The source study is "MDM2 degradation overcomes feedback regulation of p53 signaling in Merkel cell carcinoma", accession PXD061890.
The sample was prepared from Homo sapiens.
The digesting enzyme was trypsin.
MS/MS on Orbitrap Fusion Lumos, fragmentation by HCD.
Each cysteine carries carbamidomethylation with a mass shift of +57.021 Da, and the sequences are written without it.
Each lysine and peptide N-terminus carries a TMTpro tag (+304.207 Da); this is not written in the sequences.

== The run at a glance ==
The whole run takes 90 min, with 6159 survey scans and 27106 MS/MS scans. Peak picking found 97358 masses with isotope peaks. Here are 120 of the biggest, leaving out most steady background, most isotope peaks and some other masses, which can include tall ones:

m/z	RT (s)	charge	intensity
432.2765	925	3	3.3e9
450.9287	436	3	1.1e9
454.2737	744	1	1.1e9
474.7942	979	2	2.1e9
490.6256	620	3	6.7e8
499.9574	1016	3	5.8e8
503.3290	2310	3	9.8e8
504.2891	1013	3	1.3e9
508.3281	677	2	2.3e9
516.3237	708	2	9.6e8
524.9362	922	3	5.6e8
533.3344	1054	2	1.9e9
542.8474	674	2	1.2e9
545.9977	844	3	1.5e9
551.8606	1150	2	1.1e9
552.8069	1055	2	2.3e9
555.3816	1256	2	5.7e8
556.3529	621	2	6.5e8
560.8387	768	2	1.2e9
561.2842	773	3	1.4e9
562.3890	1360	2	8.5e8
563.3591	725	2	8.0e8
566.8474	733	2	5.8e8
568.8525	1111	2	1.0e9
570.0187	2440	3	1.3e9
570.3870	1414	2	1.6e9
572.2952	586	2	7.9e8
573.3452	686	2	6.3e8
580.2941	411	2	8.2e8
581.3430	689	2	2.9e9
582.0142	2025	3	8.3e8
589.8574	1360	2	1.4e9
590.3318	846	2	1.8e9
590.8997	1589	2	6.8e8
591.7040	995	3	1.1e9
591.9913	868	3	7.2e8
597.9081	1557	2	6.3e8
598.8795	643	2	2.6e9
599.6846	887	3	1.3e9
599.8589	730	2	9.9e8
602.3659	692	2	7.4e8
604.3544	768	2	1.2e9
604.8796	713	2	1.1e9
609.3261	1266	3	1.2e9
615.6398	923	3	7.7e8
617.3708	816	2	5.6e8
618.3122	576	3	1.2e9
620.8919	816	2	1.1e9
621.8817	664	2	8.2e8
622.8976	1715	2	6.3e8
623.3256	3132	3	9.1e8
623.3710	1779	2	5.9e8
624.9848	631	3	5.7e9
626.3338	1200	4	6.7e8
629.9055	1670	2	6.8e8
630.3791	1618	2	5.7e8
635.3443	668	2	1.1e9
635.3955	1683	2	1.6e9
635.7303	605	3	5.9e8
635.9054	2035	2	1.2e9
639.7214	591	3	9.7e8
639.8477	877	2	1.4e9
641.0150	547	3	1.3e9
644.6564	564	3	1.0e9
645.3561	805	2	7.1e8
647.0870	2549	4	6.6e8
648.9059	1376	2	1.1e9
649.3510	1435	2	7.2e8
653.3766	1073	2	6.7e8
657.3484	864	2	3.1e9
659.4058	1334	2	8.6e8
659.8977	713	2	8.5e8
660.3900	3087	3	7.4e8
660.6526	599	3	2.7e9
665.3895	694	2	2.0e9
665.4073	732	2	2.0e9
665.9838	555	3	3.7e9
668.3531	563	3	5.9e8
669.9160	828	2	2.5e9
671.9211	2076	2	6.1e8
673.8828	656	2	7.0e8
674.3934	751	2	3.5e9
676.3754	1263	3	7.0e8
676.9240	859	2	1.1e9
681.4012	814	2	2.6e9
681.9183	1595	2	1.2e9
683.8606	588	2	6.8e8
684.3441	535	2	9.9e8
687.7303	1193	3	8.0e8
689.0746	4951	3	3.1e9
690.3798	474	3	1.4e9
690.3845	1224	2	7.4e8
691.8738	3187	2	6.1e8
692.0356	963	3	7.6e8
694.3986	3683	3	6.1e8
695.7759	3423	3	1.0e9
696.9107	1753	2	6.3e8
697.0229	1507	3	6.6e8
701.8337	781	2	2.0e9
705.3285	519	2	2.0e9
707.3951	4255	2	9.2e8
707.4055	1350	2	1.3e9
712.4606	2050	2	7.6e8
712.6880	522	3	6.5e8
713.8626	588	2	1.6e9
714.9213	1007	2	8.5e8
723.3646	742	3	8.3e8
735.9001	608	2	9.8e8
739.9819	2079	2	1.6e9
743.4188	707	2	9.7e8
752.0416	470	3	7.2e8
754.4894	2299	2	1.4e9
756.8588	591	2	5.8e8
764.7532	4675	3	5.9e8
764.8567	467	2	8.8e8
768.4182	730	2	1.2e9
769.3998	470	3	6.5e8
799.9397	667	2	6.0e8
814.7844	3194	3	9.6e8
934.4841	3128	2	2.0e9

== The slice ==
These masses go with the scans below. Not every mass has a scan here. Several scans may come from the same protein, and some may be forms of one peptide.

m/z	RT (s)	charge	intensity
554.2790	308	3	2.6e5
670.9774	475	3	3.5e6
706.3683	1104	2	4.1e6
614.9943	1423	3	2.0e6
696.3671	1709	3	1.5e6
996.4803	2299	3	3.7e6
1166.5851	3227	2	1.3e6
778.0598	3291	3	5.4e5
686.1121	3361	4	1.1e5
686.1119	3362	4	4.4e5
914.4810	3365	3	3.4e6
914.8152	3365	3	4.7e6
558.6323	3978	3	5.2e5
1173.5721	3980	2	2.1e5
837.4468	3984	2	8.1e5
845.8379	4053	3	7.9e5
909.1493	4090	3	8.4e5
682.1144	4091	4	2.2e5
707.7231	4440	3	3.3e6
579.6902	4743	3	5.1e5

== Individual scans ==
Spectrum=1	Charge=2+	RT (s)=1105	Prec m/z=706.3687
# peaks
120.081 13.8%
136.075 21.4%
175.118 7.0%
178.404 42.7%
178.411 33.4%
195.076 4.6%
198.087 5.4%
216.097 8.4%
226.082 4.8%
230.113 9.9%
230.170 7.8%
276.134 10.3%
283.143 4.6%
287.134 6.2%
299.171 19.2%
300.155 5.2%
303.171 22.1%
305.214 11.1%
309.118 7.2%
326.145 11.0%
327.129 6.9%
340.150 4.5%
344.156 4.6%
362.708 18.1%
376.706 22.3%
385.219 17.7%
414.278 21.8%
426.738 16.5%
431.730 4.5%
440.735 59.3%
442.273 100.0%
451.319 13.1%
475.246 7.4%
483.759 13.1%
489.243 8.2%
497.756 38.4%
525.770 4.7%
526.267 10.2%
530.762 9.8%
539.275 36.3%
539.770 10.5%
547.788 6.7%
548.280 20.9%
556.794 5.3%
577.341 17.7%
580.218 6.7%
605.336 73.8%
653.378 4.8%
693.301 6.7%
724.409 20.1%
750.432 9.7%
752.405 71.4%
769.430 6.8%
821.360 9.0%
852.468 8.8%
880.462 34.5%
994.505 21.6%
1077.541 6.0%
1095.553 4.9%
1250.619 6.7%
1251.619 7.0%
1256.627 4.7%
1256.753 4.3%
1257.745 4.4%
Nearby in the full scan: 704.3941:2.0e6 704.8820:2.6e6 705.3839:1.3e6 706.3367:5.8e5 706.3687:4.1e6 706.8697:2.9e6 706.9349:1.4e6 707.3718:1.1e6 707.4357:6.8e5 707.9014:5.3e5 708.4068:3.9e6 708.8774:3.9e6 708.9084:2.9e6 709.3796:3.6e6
Rank 1: HYFQNTQGL (0.95)
Source protein: ADP-ribosylation factor 1 (ARF1, P84077) (or a close relative)
Fragment annotation: {"442.273": "b1+", "605.336": "b2+", "752.405": "b3+", "440.735": "b4++", "497.756": "b5++", "539.275": "b6-H2O++", "880.462": "b4+", "414.278": "a1+", "994.505": "b5+", "136.075": "Y immonium", "548.280": "b6++", "724.409": "a3+", "299.171": "y3-H2O+", "577.341": "a2+", "120.081": "F immonium", "305.214": "cleaved tag", "326.145": "int. QNT-H2O", "539.770": "b6-NH3++", "276.134": "int. FQ", "230.113": "int. TQ", "852.468": "a4+", "216.097": "int. NT", "489.243": "b5-NH3++", "287.134": "int. TQG", "1077.541": "b6-H2O+", "198.087": "int. NT-H2O", "300.155": "y3-NH3+", "1095.553": "b6+", "344.156": "int. QNT", "431.730": "b4-H2O++"}

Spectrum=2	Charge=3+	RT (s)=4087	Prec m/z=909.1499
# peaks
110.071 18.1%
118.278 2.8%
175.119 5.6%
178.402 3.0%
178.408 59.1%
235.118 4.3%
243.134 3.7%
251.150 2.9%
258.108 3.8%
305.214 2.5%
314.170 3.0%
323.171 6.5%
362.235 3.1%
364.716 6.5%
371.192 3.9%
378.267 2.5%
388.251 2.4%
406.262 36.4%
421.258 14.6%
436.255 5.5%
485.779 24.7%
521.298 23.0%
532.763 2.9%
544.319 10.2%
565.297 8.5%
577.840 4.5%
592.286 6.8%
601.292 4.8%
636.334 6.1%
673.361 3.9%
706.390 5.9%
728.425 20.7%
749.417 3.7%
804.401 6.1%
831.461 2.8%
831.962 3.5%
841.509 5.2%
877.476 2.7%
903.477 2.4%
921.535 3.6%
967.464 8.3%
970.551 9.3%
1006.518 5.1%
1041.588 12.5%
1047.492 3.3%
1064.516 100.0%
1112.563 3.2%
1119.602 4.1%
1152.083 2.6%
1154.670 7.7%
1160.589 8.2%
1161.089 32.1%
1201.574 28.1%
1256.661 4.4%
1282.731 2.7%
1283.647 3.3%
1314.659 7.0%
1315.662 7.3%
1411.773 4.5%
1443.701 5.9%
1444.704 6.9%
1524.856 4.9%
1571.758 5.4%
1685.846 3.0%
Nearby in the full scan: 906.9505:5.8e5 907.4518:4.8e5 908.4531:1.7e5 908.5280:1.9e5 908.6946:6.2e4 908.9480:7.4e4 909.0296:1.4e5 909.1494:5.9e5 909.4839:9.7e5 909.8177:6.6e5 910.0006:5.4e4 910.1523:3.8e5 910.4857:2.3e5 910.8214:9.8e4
Rank 1: TPPQLEALQELHPYMEGAQLR (0.99)
Source protein: Nucleolar pre-ribosomal-associated protein 1 (URB1, O60287)
Fragment annotation: {"1064.516": "y9+", "406.262": "b1+", "1201.574": "y10+", "728.425": "b4+", "110.071": "H immonium", "1041.588": "b7+", "544.319": "y5+", "970.551": "b6+", "565.297": "int. PPQLE", "967.464": "y8+", "1160.589": "y20++", "1154.670": "b8+", "1315.662": "y11+ isotope", "1314.659": "y11+", "1444.704": "y12+ isotope", "592.286": "y10-H2O++", "323.171": "int. PPQ", "636.334": "int. PPQLEA", "804.401": "y7+", "1443.701": "y12+", "175.119": "y1+", "436.255": "int. PPQL", "1571.758": "y13+", "841.509": "b5+", "1524.856": "b11+", "601.292": "y10++", "1411.773": "b10+", "235.118": "int. HP", "673.361": "y6+", "371.192": "int. QLE", "258.108": "int. QE", "243.134": "int. LE", "831.962": "b12++ isotope", "1047.492": "y9-NH3+", "314.170": "int. LEA", "251.150": "int. LH", "532.763": "y9++", "831.461": "b12++", "1282.731": "b9+", "1152.083": "y20-NH3++", "378.267": "a1+", "305.214": "cleaved tag", "903.477": "precursor-NH3+++"}

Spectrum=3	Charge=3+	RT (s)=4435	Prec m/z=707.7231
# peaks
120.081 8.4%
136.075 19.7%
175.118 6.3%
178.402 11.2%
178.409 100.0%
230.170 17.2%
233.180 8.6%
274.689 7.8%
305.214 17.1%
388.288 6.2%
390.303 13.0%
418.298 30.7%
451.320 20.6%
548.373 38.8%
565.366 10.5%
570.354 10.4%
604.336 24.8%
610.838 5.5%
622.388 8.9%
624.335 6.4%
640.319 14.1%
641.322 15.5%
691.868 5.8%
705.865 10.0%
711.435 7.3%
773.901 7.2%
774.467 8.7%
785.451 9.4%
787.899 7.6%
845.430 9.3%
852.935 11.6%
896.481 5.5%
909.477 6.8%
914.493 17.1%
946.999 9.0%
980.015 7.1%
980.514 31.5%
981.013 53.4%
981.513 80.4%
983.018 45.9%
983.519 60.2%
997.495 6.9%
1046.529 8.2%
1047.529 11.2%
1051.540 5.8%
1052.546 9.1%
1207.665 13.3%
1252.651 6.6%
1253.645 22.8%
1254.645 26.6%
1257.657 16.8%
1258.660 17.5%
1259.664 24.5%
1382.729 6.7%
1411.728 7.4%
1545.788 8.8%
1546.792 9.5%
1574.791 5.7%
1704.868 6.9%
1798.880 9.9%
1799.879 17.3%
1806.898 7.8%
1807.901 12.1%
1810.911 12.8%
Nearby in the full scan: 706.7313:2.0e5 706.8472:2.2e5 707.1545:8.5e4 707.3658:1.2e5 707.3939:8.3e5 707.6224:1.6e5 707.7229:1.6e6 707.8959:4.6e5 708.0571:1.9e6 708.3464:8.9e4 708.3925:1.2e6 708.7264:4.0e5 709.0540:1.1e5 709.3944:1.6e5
Rank 1: no reliable match

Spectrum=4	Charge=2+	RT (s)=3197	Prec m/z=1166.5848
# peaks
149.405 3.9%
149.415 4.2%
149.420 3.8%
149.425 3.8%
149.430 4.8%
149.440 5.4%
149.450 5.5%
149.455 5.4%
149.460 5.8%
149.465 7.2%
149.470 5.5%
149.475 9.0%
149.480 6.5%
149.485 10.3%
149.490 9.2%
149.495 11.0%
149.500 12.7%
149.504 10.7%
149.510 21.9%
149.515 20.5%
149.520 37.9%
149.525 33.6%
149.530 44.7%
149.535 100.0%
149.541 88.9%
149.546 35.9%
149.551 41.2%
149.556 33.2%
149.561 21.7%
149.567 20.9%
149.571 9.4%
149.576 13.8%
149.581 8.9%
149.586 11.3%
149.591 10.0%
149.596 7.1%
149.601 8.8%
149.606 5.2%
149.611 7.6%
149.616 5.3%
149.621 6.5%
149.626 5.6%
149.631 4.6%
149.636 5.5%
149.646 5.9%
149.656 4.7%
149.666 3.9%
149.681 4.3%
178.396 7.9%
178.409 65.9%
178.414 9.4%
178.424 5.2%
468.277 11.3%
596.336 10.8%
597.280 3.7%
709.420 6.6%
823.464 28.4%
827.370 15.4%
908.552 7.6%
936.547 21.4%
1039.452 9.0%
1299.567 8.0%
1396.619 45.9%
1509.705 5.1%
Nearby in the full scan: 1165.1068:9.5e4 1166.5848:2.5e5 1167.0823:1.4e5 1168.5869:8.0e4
Rank 1: YQLNLPPYPDTECVYR (0.99)
Source protein: NAD(P)H-hydrate epimerase (NAXE, Q8NCW5)
Fragment annotation: {"1396.619": "y11+", "823.464": "b4+", "936.547": "b5+", "827.370": "y6+", "468.277": "b1+", "596.336": "b2+", "1039.452": "y8+", "1299.567": "y10+", "908.552": "a5+", "709.420": "b3+", "1509.705": "y12+", "597.280": "y4+"}

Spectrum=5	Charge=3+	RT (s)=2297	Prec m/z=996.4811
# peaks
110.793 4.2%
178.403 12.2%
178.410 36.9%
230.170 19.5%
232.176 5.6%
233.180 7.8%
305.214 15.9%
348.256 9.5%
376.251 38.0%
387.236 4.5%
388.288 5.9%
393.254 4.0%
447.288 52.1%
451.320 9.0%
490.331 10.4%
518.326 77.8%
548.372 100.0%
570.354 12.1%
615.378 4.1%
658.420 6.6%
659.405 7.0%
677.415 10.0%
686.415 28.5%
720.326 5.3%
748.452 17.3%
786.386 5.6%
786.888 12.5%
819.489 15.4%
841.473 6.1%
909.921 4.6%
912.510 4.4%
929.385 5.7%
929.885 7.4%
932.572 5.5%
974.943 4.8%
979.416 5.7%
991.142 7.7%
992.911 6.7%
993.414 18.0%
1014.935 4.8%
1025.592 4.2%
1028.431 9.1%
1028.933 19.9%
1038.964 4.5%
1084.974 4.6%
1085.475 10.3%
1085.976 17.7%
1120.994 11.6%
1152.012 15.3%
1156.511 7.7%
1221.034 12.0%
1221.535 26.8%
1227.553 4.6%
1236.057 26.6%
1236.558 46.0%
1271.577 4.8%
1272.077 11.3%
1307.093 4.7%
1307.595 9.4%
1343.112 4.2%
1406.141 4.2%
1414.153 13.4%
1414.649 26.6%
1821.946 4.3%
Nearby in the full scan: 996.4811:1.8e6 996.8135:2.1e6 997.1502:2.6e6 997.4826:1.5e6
Rank 1: AAAPAPEEEMDECEQALAAEPK with a sodium ion in place of a proton (+21.982 Da); the site is not settled (0.90)
Source protein: Elongation factor 1-gamma (EEF1G, P26641)
Fragment annotation: {"548.372": "y2+", "518.326": "b3+", "447.288": "b2+", "376.251": "b1+", "686.415": "b5+", "748.452": "y4+", "305.214": "cleaved tag", "819.489": "y5+", "490.331": "a3+", "677.415": "y3+", "348.256": "a1+", "451.320": "y1+", "659.405": "y3-H2O+", "658.420": "a5+", "786.386": "y11++", "932.572": "y6+", "912.510": "b7+", "615.378": "b4+"}

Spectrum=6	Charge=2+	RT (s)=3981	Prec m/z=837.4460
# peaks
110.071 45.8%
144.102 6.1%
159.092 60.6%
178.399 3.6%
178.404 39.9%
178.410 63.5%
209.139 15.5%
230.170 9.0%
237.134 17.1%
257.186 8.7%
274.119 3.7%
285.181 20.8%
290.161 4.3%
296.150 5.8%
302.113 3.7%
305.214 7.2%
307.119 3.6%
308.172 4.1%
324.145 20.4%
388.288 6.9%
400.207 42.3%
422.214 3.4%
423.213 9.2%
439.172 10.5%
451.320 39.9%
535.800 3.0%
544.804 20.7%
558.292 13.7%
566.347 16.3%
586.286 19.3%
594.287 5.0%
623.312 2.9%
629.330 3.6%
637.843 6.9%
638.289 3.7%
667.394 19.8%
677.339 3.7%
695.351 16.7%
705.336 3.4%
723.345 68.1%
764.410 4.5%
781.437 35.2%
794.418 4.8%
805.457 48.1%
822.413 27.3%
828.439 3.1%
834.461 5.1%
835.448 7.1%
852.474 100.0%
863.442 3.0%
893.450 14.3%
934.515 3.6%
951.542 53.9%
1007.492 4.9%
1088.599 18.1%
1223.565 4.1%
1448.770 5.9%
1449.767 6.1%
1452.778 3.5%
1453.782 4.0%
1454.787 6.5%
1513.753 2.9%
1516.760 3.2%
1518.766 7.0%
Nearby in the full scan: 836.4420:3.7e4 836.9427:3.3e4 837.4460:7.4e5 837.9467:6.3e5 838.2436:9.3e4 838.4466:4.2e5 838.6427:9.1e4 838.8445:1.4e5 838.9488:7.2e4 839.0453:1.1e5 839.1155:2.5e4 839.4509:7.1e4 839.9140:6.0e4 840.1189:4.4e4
Rank 1: SSLGNDETDK (0.85); alternatively none of these (0.15)
Source protein: Protein cordon-bleu (COBL, O75128)
Fragment annotation: {"451.320": "y1+", "667.394": "y3+", "566.347": "y2+", "893.450": "y5-H2O+", "305.214": "cleaved tag", "1007.492": "b7+", "1223.565": "b9+", "828.439": "precursor-H2O++"}

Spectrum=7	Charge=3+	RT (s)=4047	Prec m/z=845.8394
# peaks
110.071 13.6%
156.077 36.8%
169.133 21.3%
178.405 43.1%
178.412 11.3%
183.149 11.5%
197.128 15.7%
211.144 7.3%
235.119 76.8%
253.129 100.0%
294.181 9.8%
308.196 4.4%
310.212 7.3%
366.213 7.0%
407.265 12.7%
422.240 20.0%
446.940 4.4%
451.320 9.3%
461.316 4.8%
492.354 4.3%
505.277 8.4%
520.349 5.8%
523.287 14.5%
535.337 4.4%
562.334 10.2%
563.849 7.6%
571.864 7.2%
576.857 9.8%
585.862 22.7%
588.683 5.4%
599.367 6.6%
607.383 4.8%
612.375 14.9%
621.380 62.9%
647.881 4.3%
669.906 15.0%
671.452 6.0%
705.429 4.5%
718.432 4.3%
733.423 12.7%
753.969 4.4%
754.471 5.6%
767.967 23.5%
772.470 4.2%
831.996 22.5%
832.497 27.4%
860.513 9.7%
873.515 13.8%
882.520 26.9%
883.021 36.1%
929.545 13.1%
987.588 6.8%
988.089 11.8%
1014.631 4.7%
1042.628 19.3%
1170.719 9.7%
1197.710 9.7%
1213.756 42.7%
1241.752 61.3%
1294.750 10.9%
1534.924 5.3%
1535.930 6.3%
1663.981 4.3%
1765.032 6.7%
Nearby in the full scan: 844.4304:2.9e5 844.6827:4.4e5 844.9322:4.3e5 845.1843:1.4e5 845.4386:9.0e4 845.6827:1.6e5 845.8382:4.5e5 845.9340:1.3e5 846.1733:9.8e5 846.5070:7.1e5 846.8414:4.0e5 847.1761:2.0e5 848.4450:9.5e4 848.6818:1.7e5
Rank 1: RPIPISTTAPPVQTPLPVIPH (0.99)
Source protein: LIM domain-binding protein 3 (LDB3, O75112)
Fragment annotation: {"253.129": "y2+", "235.119": "y2-H2O+", "621.380": "b9++", "1241.752": "b9+", "1213.756": "a9+", "156.077": "y1+", "883.021": "b14++ isotope", "832.497": "b13++ isotope", "882.520": "b14++", "767.967": "b12++", "585.862": "b8++", "831.996": "b13++", "169.133": "int. PV-CO", "422.240": "int. PPVQ", "197.128": "int. PV", "669.906": "b10++", "612.375": "b9-H2O++", "523.287": "int. PPVQT", "873.515": "y8+", "110.071": "H immonium", "407.265": "int. PLPV", "988.089": "b16++ isotope", "183.149": "int. PI-CO", "1294.750": "y12+", "562.334": "y5+", "576.857": "b8-H2O++", "294.181": "int. PPV", "1170.719": "b8+", "211.144": "int. PI", "310.212": "int. LPV", "366.213": "y3+", "987.588": "b16++", "1535.930": "b12+ isotope", "671.452": "b3+", "520.349": "int. PLPVI", "1534.924": "b12+", "461.316": "b1+", "308.196": "int. PIP", "535.337": "b7++", "718.432": "b11++", "647.881": "y12++", "772.470": "y7+"}

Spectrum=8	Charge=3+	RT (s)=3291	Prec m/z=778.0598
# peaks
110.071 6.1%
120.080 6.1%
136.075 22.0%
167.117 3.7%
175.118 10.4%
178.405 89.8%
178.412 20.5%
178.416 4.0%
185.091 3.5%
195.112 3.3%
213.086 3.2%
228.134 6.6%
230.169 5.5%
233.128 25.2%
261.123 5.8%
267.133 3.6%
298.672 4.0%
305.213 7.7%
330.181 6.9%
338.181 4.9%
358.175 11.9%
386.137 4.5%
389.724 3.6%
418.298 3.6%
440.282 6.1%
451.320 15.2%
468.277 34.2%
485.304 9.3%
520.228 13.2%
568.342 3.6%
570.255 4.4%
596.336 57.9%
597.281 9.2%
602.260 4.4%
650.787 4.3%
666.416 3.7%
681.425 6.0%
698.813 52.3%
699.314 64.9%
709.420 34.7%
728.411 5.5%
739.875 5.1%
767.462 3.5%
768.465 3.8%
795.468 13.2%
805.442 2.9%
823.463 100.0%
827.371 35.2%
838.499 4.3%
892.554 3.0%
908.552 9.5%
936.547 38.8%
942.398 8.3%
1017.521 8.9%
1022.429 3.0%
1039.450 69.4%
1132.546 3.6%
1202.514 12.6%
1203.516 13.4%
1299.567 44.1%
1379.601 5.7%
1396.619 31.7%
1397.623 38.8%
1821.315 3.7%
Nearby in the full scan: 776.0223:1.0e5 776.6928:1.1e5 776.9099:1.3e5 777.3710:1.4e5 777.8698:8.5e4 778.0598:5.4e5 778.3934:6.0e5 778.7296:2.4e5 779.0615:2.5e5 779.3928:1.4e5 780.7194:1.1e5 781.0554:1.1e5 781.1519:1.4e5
Same neutral mass as scan 4, at another charge, but 2 min later. Shared peaks include scan 4's b3+, b4+, b5+, y4+, y6+, y8+, y10+ and y11+.
Rank 1: YQLNLPPYPDTECVYR (0.99)
Source protein: NAD(P)H-hydrate epimerase (NAXE, Q8NCW5)
Fragment annotation: {"823.463": "b4+", "1039.450": "y8+", "699.314": "y11++ isotope", "596.336": "b2+", "698.813": "y11++", "1299.567": "y10+", "936.547": "b5+", "1397.623": "y11+ isotope", "827.371": "y6+", "709.420": "b3+", "468.277": "b1+", "1396.619": "y11+", "233.128": "int. PY-CO", "136.075": "Y immonium", "1203.516": "y9+ isotope", "520.228": "y8++", "795.468": "a4+", "1202.514": "y9+", "358.175": "int. PPY", "175.118": "y1+", "908.552": "a5+", "597.281": "y4+", "942.398": "y7+", "305.213": "cleaved tag", "228.134": "int. LN", "440.282": "a1+", "681.425": "a3+", "261.123": "int. PY", "1379.601": "y11-NH3+", "338.181": "y2+", "570.255": "int. PPYPD", "167.117": "int. PP-CO", "568.342": "a2+", "185.091": "int. PD-CO", "195.112": "int. PP", "213.086": "int. PD", "1022.429": "y8-NH3+"}

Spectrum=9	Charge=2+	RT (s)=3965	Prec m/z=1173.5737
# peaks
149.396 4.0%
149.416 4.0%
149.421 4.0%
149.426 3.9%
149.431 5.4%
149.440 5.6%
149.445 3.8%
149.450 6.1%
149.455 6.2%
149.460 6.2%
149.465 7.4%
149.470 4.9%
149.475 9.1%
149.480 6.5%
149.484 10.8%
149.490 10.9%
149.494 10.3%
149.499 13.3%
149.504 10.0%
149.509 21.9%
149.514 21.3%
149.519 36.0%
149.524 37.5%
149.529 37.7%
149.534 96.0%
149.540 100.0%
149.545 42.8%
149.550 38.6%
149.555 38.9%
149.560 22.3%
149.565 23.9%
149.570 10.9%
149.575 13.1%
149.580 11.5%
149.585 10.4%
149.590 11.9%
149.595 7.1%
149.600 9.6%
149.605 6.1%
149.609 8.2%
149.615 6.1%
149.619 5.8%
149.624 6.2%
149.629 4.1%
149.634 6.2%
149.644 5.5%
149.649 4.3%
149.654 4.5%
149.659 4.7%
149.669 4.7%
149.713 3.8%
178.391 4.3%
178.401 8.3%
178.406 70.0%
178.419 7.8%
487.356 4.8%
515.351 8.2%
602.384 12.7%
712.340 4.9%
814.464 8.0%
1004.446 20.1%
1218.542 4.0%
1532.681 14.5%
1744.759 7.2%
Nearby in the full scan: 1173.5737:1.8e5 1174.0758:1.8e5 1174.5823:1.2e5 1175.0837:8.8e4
Rank 1: PLSPDWQVDYESYTWR (0.75); alternatively none of these (0.25)
Source protein: Elongation factor 1-gamma (EEF1G, P26641), if the peptide is right
Fragment annotation: {"1004.446": "y7+", "1532.681": "y11+", "602.384": "b3+", "515.351": "b2+", "814.464": "b5+", "1744.759": "y13+", "712.340": "y5+", "487.356": "a2+", "1218.542": "y9+"}

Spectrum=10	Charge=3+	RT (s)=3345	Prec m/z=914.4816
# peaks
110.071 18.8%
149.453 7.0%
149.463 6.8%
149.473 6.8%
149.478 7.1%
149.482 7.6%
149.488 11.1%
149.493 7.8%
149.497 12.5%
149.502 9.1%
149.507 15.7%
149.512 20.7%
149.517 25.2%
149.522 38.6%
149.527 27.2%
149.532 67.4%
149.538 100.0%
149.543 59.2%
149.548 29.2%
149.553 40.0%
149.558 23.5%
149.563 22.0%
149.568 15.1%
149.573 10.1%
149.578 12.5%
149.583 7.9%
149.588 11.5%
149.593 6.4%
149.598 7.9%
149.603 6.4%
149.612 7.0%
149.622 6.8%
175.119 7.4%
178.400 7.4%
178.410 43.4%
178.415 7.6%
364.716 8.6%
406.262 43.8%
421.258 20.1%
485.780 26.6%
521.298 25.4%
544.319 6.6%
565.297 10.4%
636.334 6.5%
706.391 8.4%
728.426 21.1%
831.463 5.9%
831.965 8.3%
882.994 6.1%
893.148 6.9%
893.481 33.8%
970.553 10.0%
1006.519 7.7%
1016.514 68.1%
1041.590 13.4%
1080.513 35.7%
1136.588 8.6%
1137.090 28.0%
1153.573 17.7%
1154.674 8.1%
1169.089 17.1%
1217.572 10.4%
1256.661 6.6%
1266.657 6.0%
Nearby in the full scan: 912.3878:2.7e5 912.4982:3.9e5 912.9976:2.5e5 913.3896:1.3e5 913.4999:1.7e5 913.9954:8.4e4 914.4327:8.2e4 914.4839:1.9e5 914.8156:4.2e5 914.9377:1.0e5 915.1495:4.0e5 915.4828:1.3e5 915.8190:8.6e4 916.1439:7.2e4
Relative to scan 2, this peptide measures about 16.00 Da heavier. The peaks in common include that scan's b1+, b4+, b6+, b7+, b8+, b12++, y1+ and y5+. Shifted by that mass: that scan's y9+ to 1080.513, y10+ to 1217.572.
Rank 1: TPPQLEALQELHPYM(ox)EGAQLR (0.90)
Source protein: Nucleolar pre-ribosomal-associated protein 1 (URB1, O60287)
Fragment annotation: {"1016.514": "y9-CH4SO+", "406.262": "b1+", "1080.513": "y9+", "728.426": "b4+", "110.071": "H immonium", "1153.573": "y10-CH4SO+", "1041.590": "b7+", "1217.572": "y10+", "970.553": "b6+", "831.965": "b12++ isotope", "1154.674": "b8+", "175.119": "y1+", "893.148": "precursor-CH4SO+++", "544.319": "y5+", "1266.657": "y11-CH4SO+", "831.463": "b12++"}

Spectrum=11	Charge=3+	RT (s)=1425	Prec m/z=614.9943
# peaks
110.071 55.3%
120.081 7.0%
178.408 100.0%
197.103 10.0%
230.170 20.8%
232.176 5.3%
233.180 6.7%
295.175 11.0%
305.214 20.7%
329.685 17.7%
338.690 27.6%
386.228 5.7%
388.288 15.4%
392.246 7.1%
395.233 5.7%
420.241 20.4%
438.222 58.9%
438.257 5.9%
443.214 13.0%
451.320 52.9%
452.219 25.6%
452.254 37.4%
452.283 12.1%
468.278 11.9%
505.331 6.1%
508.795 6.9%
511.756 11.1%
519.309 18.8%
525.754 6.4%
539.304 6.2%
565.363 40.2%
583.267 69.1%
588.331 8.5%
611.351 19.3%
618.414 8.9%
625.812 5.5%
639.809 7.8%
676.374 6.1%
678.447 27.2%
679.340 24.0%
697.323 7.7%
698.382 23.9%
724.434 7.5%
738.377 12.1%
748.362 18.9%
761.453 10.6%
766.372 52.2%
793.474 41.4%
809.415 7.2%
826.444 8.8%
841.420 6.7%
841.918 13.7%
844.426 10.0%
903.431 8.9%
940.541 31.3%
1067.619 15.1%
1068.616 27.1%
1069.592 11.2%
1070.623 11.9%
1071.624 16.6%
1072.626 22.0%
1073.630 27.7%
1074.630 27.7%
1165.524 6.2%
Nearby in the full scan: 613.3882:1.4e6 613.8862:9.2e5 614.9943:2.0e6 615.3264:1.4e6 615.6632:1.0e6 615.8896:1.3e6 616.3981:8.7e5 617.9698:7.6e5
Rank 1: DVCSHFDLNK (0.99)
Source protein: Nucleolar pre-ribosomal-associated protein 1 (URB1, O60287)
Fragment annotation: {"583.267": "b7++", "110.071": "H immonium", "451.320": "y1+", "766.372": "b4+", "793.474": "y4+", "565.363": "y2+", "940.541": "y5+", "678.447": "y3+", "452.219": "b5++", "679.340": "b3+", "305.214": "cleaved tag", "420.241": "b1+", "748.362": "b4-H2O+", "519.309": "b2+", "443.214": "b5-H2O++", "738.377": "a4+", "903.431": "b5+", "639.809": "b8++", "392.246": "a1+", "120.081": "F immonium", "525.754": "b6++", "1165.524": "b7+", "539.304": "y6++"}

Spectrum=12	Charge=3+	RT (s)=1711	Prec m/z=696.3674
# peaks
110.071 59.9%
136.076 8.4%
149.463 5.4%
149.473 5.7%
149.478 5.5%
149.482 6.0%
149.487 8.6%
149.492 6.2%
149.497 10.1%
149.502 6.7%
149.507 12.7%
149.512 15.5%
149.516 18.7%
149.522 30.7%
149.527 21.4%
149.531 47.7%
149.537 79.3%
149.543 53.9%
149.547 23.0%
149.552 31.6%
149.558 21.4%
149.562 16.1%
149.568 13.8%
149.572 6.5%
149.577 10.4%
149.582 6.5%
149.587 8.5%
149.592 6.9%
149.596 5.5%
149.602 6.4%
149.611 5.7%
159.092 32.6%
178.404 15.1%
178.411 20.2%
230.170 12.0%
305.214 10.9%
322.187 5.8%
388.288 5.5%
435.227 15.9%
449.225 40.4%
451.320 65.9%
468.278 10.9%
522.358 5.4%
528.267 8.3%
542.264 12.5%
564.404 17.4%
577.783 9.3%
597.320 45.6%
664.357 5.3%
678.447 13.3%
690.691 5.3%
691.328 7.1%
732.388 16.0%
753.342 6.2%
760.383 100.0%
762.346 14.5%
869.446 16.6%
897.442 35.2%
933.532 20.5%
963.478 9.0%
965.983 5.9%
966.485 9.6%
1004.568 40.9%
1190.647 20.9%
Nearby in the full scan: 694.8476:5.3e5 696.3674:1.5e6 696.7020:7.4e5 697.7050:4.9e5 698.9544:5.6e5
Rank 1: YEYHWADGT(-h2o)NIK (0.55); alternatively YEYHWAD(-h2o)GTNIK (0.30)
Source protein: MOB kinase activator 1A (MOB1A, Q9H8S9) (or a close relative)
Fragment annotation (top candidate): {"760.383": "b3+", "451.320": "y1+", "110.071": "H immonium", "597.320": "b2+", "1004.568": "y7+", "449.225": "b4++", "897.442": "b4+", "159.092": "W immonium", "1190.647": "y8+", "933.532": "y6+", "564.404": "y2+", "869.446": "a4+", "732.388": "a3+", "762.346": "b10++", "678.447": "y3+", "542.264": "b5++", "468.278": "b1+", "305.214": "cleaved tag", "577.783": "b6++", "136.076": "Y immonium", "753.342": "b10-H2O++", "664.357": "y9++", "690.691": "precursor-NH3+++"}

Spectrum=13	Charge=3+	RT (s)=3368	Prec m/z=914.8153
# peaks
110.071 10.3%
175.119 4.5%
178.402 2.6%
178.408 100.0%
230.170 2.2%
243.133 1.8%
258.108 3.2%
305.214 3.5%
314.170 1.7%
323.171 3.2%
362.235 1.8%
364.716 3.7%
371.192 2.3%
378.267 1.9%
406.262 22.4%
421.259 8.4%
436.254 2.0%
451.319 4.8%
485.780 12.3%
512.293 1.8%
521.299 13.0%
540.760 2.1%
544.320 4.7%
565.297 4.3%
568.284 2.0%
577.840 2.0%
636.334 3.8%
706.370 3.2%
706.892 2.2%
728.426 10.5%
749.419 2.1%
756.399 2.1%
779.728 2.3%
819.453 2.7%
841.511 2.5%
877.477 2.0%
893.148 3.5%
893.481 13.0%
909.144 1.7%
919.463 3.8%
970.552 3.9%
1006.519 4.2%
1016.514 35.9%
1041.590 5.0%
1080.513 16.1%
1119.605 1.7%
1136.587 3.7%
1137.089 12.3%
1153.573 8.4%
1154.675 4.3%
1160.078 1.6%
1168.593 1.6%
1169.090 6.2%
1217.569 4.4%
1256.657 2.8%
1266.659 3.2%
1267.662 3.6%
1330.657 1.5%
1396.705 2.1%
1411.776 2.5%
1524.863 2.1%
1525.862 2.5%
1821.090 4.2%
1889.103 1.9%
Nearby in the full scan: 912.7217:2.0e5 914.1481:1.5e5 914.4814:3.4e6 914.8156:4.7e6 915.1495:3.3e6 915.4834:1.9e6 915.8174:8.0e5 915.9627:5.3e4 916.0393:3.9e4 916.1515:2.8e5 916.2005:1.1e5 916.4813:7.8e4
Rank 1: TPPQLEALQELHPYM(ox)EGAQLR with an M+1 precursor (0.98)
Source protein: Nucleolar pre-ribosomal-associated protein 1 (URB1, O60287)
Fragment annotation: {"1016.514": "y9-CH4SO+", "406.262": "b1+", "1080.513": "y9+", "893.481": "precursor-CH4SO+++ isotope", "1137.089": "y20-CH4SO++ isotope", "728.426": "b4+", "110.071": "H immonium", "1153.573": "y10-CH4SO+", "1169.090": "y20++ isotope", "1041.590": "b7+", "544.320": "y5+", "175.119": "y1+", "1217.569": "y10+", "1154.675": "b8+", "565.297": "int. PPQLE", "970.552": "b6+", "919.463": "y8-CH4SO+", "636.334": "int. PPQLEA", "1136.587": "y20-CH4SO++", "1267.662": "y11-CH4SO+ isotope", "893.148": "precursor-CH4SO+++", "305.214": "cleaved tag", "258.108": "int. EGA", "1266.659": "y11-CH4SO+", "323.171": "int. PPQ", "1411.776": "b10+", "841.511": "b5+", "1525.862": "b11+ isotope", "371.192": "int. QLE", "540.760": "y9++", "756.399": "y7-CH4SO+", "1524.863": "b11+", "436.254": "int. PPQL", "378.267": "a1+", "314.170": "int. LEA", "1160.078": "y20-NH3++", "1168.593": "y20++", "1330.657": "y11+"}

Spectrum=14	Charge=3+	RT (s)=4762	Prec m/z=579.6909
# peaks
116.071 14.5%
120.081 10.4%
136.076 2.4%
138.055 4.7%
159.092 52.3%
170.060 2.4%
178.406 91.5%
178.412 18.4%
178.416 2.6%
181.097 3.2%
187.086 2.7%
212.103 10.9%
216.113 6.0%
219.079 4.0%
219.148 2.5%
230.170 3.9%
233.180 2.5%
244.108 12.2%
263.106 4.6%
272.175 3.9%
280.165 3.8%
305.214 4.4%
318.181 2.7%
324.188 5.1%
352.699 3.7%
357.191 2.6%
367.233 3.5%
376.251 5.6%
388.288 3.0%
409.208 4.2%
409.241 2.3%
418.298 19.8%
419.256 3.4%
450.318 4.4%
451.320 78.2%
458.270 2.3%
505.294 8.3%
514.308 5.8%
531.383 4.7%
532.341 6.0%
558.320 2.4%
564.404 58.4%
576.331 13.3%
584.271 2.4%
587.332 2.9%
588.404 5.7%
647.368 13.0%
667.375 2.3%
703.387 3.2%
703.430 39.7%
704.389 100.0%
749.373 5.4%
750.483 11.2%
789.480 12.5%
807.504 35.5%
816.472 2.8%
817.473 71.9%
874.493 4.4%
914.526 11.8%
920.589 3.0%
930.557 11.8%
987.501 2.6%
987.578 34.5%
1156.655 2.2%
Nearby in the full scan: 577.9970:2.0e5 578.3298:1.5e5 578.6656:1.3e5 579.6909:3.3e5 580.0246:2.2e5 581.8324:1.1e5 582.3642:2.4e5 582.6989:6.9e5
Rank 1: AEAAGLIGWLK (0.99)
Source protein: Nucleolar pre-ribosomal-associated protein 1 (URB1, O60287)
Fragment annotation: {"704.389": "b5+", "451.320": "y1+", "817.473": "b6+", "564.404": "y2+", "159.092": "W immonium", "807.504": "y4+", "987.578": "b8+", "576.331": "b3+", "647.368": "b4+", "789.480": "a6+", "244.108": "int. GW", "930.557": "b7+", "750.483": "y3+", "505.294": "b2+", "216.113": "int. GW-CO", "376.251": "b1+", "305.214": "cleaved tag", "367.233": "y3-NH3++", "920.589": "y5+", "357.191": "int. IGW", "558.320": "b3-H2O+"}

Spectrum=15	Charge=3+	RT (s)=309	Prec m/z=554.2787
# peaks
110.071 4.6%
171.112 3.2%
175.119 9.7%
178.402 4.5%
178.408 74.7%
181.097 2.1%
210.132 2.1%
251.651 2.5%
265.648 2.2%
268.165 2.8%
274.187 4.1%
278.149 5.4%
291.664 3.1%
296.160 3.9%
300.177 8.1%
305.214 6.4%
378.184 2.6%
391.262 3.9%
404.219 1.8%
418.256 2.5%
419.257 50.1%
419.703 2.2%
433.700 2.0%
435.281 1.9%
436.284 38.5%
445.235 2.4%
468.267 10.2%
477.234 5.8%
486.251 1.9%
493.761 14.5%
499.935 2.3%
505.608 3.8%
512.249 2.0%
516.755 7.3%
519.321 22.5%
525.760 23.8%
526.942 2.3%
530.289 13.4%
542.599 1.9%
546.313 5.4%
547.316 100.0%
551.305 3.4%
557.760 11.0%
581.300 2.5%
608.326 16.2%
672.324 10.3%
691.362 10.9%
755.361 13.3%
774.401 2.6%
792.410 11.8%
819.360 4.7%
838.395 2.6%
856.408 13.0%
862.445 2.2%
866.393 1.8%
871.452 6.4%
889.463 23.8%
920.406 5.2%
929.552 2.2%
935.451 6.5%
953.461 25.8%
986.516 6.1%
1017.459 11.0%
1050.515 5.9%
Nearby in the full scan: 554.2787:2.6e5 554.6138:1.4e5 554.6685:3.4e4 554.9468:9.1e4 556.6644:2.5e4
Rank 1: NQPPTM(ox)GM(ox)GHVR (0.99)
Source protein: Protein cordon-bleu (COBL, O75128)
Fragment annotation: {"547.316": "b2+", "419.257": "b1+", "953.461": "y9-CH4SO+", "525.760": "y10-CH4SO++", "519.321": "a2+", "608.326": "y6-CH4SO+", "530.289": "b2-NH3+", "755.361": "y7-CH4SO+", "856.408": "y8-CH4SO+", "557.760": "y10++", "1017.459": "y9+", "672.324": "y6+", "468.267": "y4+", "175.119": "y1+", "305.214": "cleaved tag", "1050.515": "y10-CH4SO+", "278.149": "int. PPT-H2O", "920.406": "y8+", "819.360": "y7+", "110.071": "H immonium", "274.187": "y2+", "296.160": "int. PPT", "391.262": "a1+", "551.305": "y5-CH4SO+"}

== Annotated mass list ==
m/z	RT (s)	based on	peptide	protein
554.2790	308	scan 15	NQPPTM(ox)GM(ox)GHVR	COBL
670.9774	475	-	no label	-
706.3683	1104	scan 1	HYFQNTQGL	ARF1 (or a close relative)
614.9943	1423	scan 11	DVCSHFDLNK	URB1
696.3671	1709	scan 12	YEYHWADGT(-h2o)NIK (site uncertain)	MOB1A (or a close relative)
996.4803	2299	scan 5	AAAPAPEEEMDECEQALAAEPK + a sodium ion in place of a proton (+21.982 Da) (site open)	EEF1G
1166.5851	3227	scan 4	YQLNLPPYPDTECVYR	NAXE
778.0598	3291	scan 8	YQLNLPPYPDTECVYR	NAXE
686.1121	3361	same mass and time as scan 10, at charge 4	TPPQLEALQELHPYM(ox)EGAQLR	URB1
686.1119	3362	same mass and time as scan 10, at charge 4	TPPQLEALQELHPYM(ox)EGAQLR	URB1
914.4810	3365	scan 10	TPPQLEALQELHPYM(ox)EGAQLR	URB1
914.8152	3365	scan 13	TPPQLEALQELHPYM(ox)EGAQLR with an M+1 precursor	URB1
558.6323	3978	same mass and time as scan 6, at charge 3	SSLGNDETDK	COBL
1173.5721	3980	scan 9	PLSPDWQVDYESYTWR (uncertain)	EEF1G, if the peptide is right
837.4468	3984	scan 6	SSLGNDETDK	COBL
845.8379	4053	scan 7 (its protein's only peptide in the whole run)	RPIPISTTAPPVQTPLPVIPH	LDB3 (rests on one peptide)
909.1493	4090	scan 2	TPPQLEALQELHPYMEGAQLR	URB1
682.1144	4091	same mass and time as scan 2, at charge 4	TPPQLEALQELHPYMEGAQLR	URB1
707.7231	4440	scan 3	no label	-
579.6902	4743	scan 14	AEAAGLIGWLK	URB1

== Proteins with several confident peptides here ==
- Scans 2, 10, 11, 13 and 14: 3 peptides of Nucleolar pre-ribosomal-associated protein 1 (URB1, O60287). These scans cover residues 167-176, 1101-1121 and 2116-2126 of its 2271 residues.
- Scans 6 and 15: 2 peptides of Protein cordon-bleu (COBL, O75128). These scans cover residues 234-243 and 834-845 of its 1261 residues.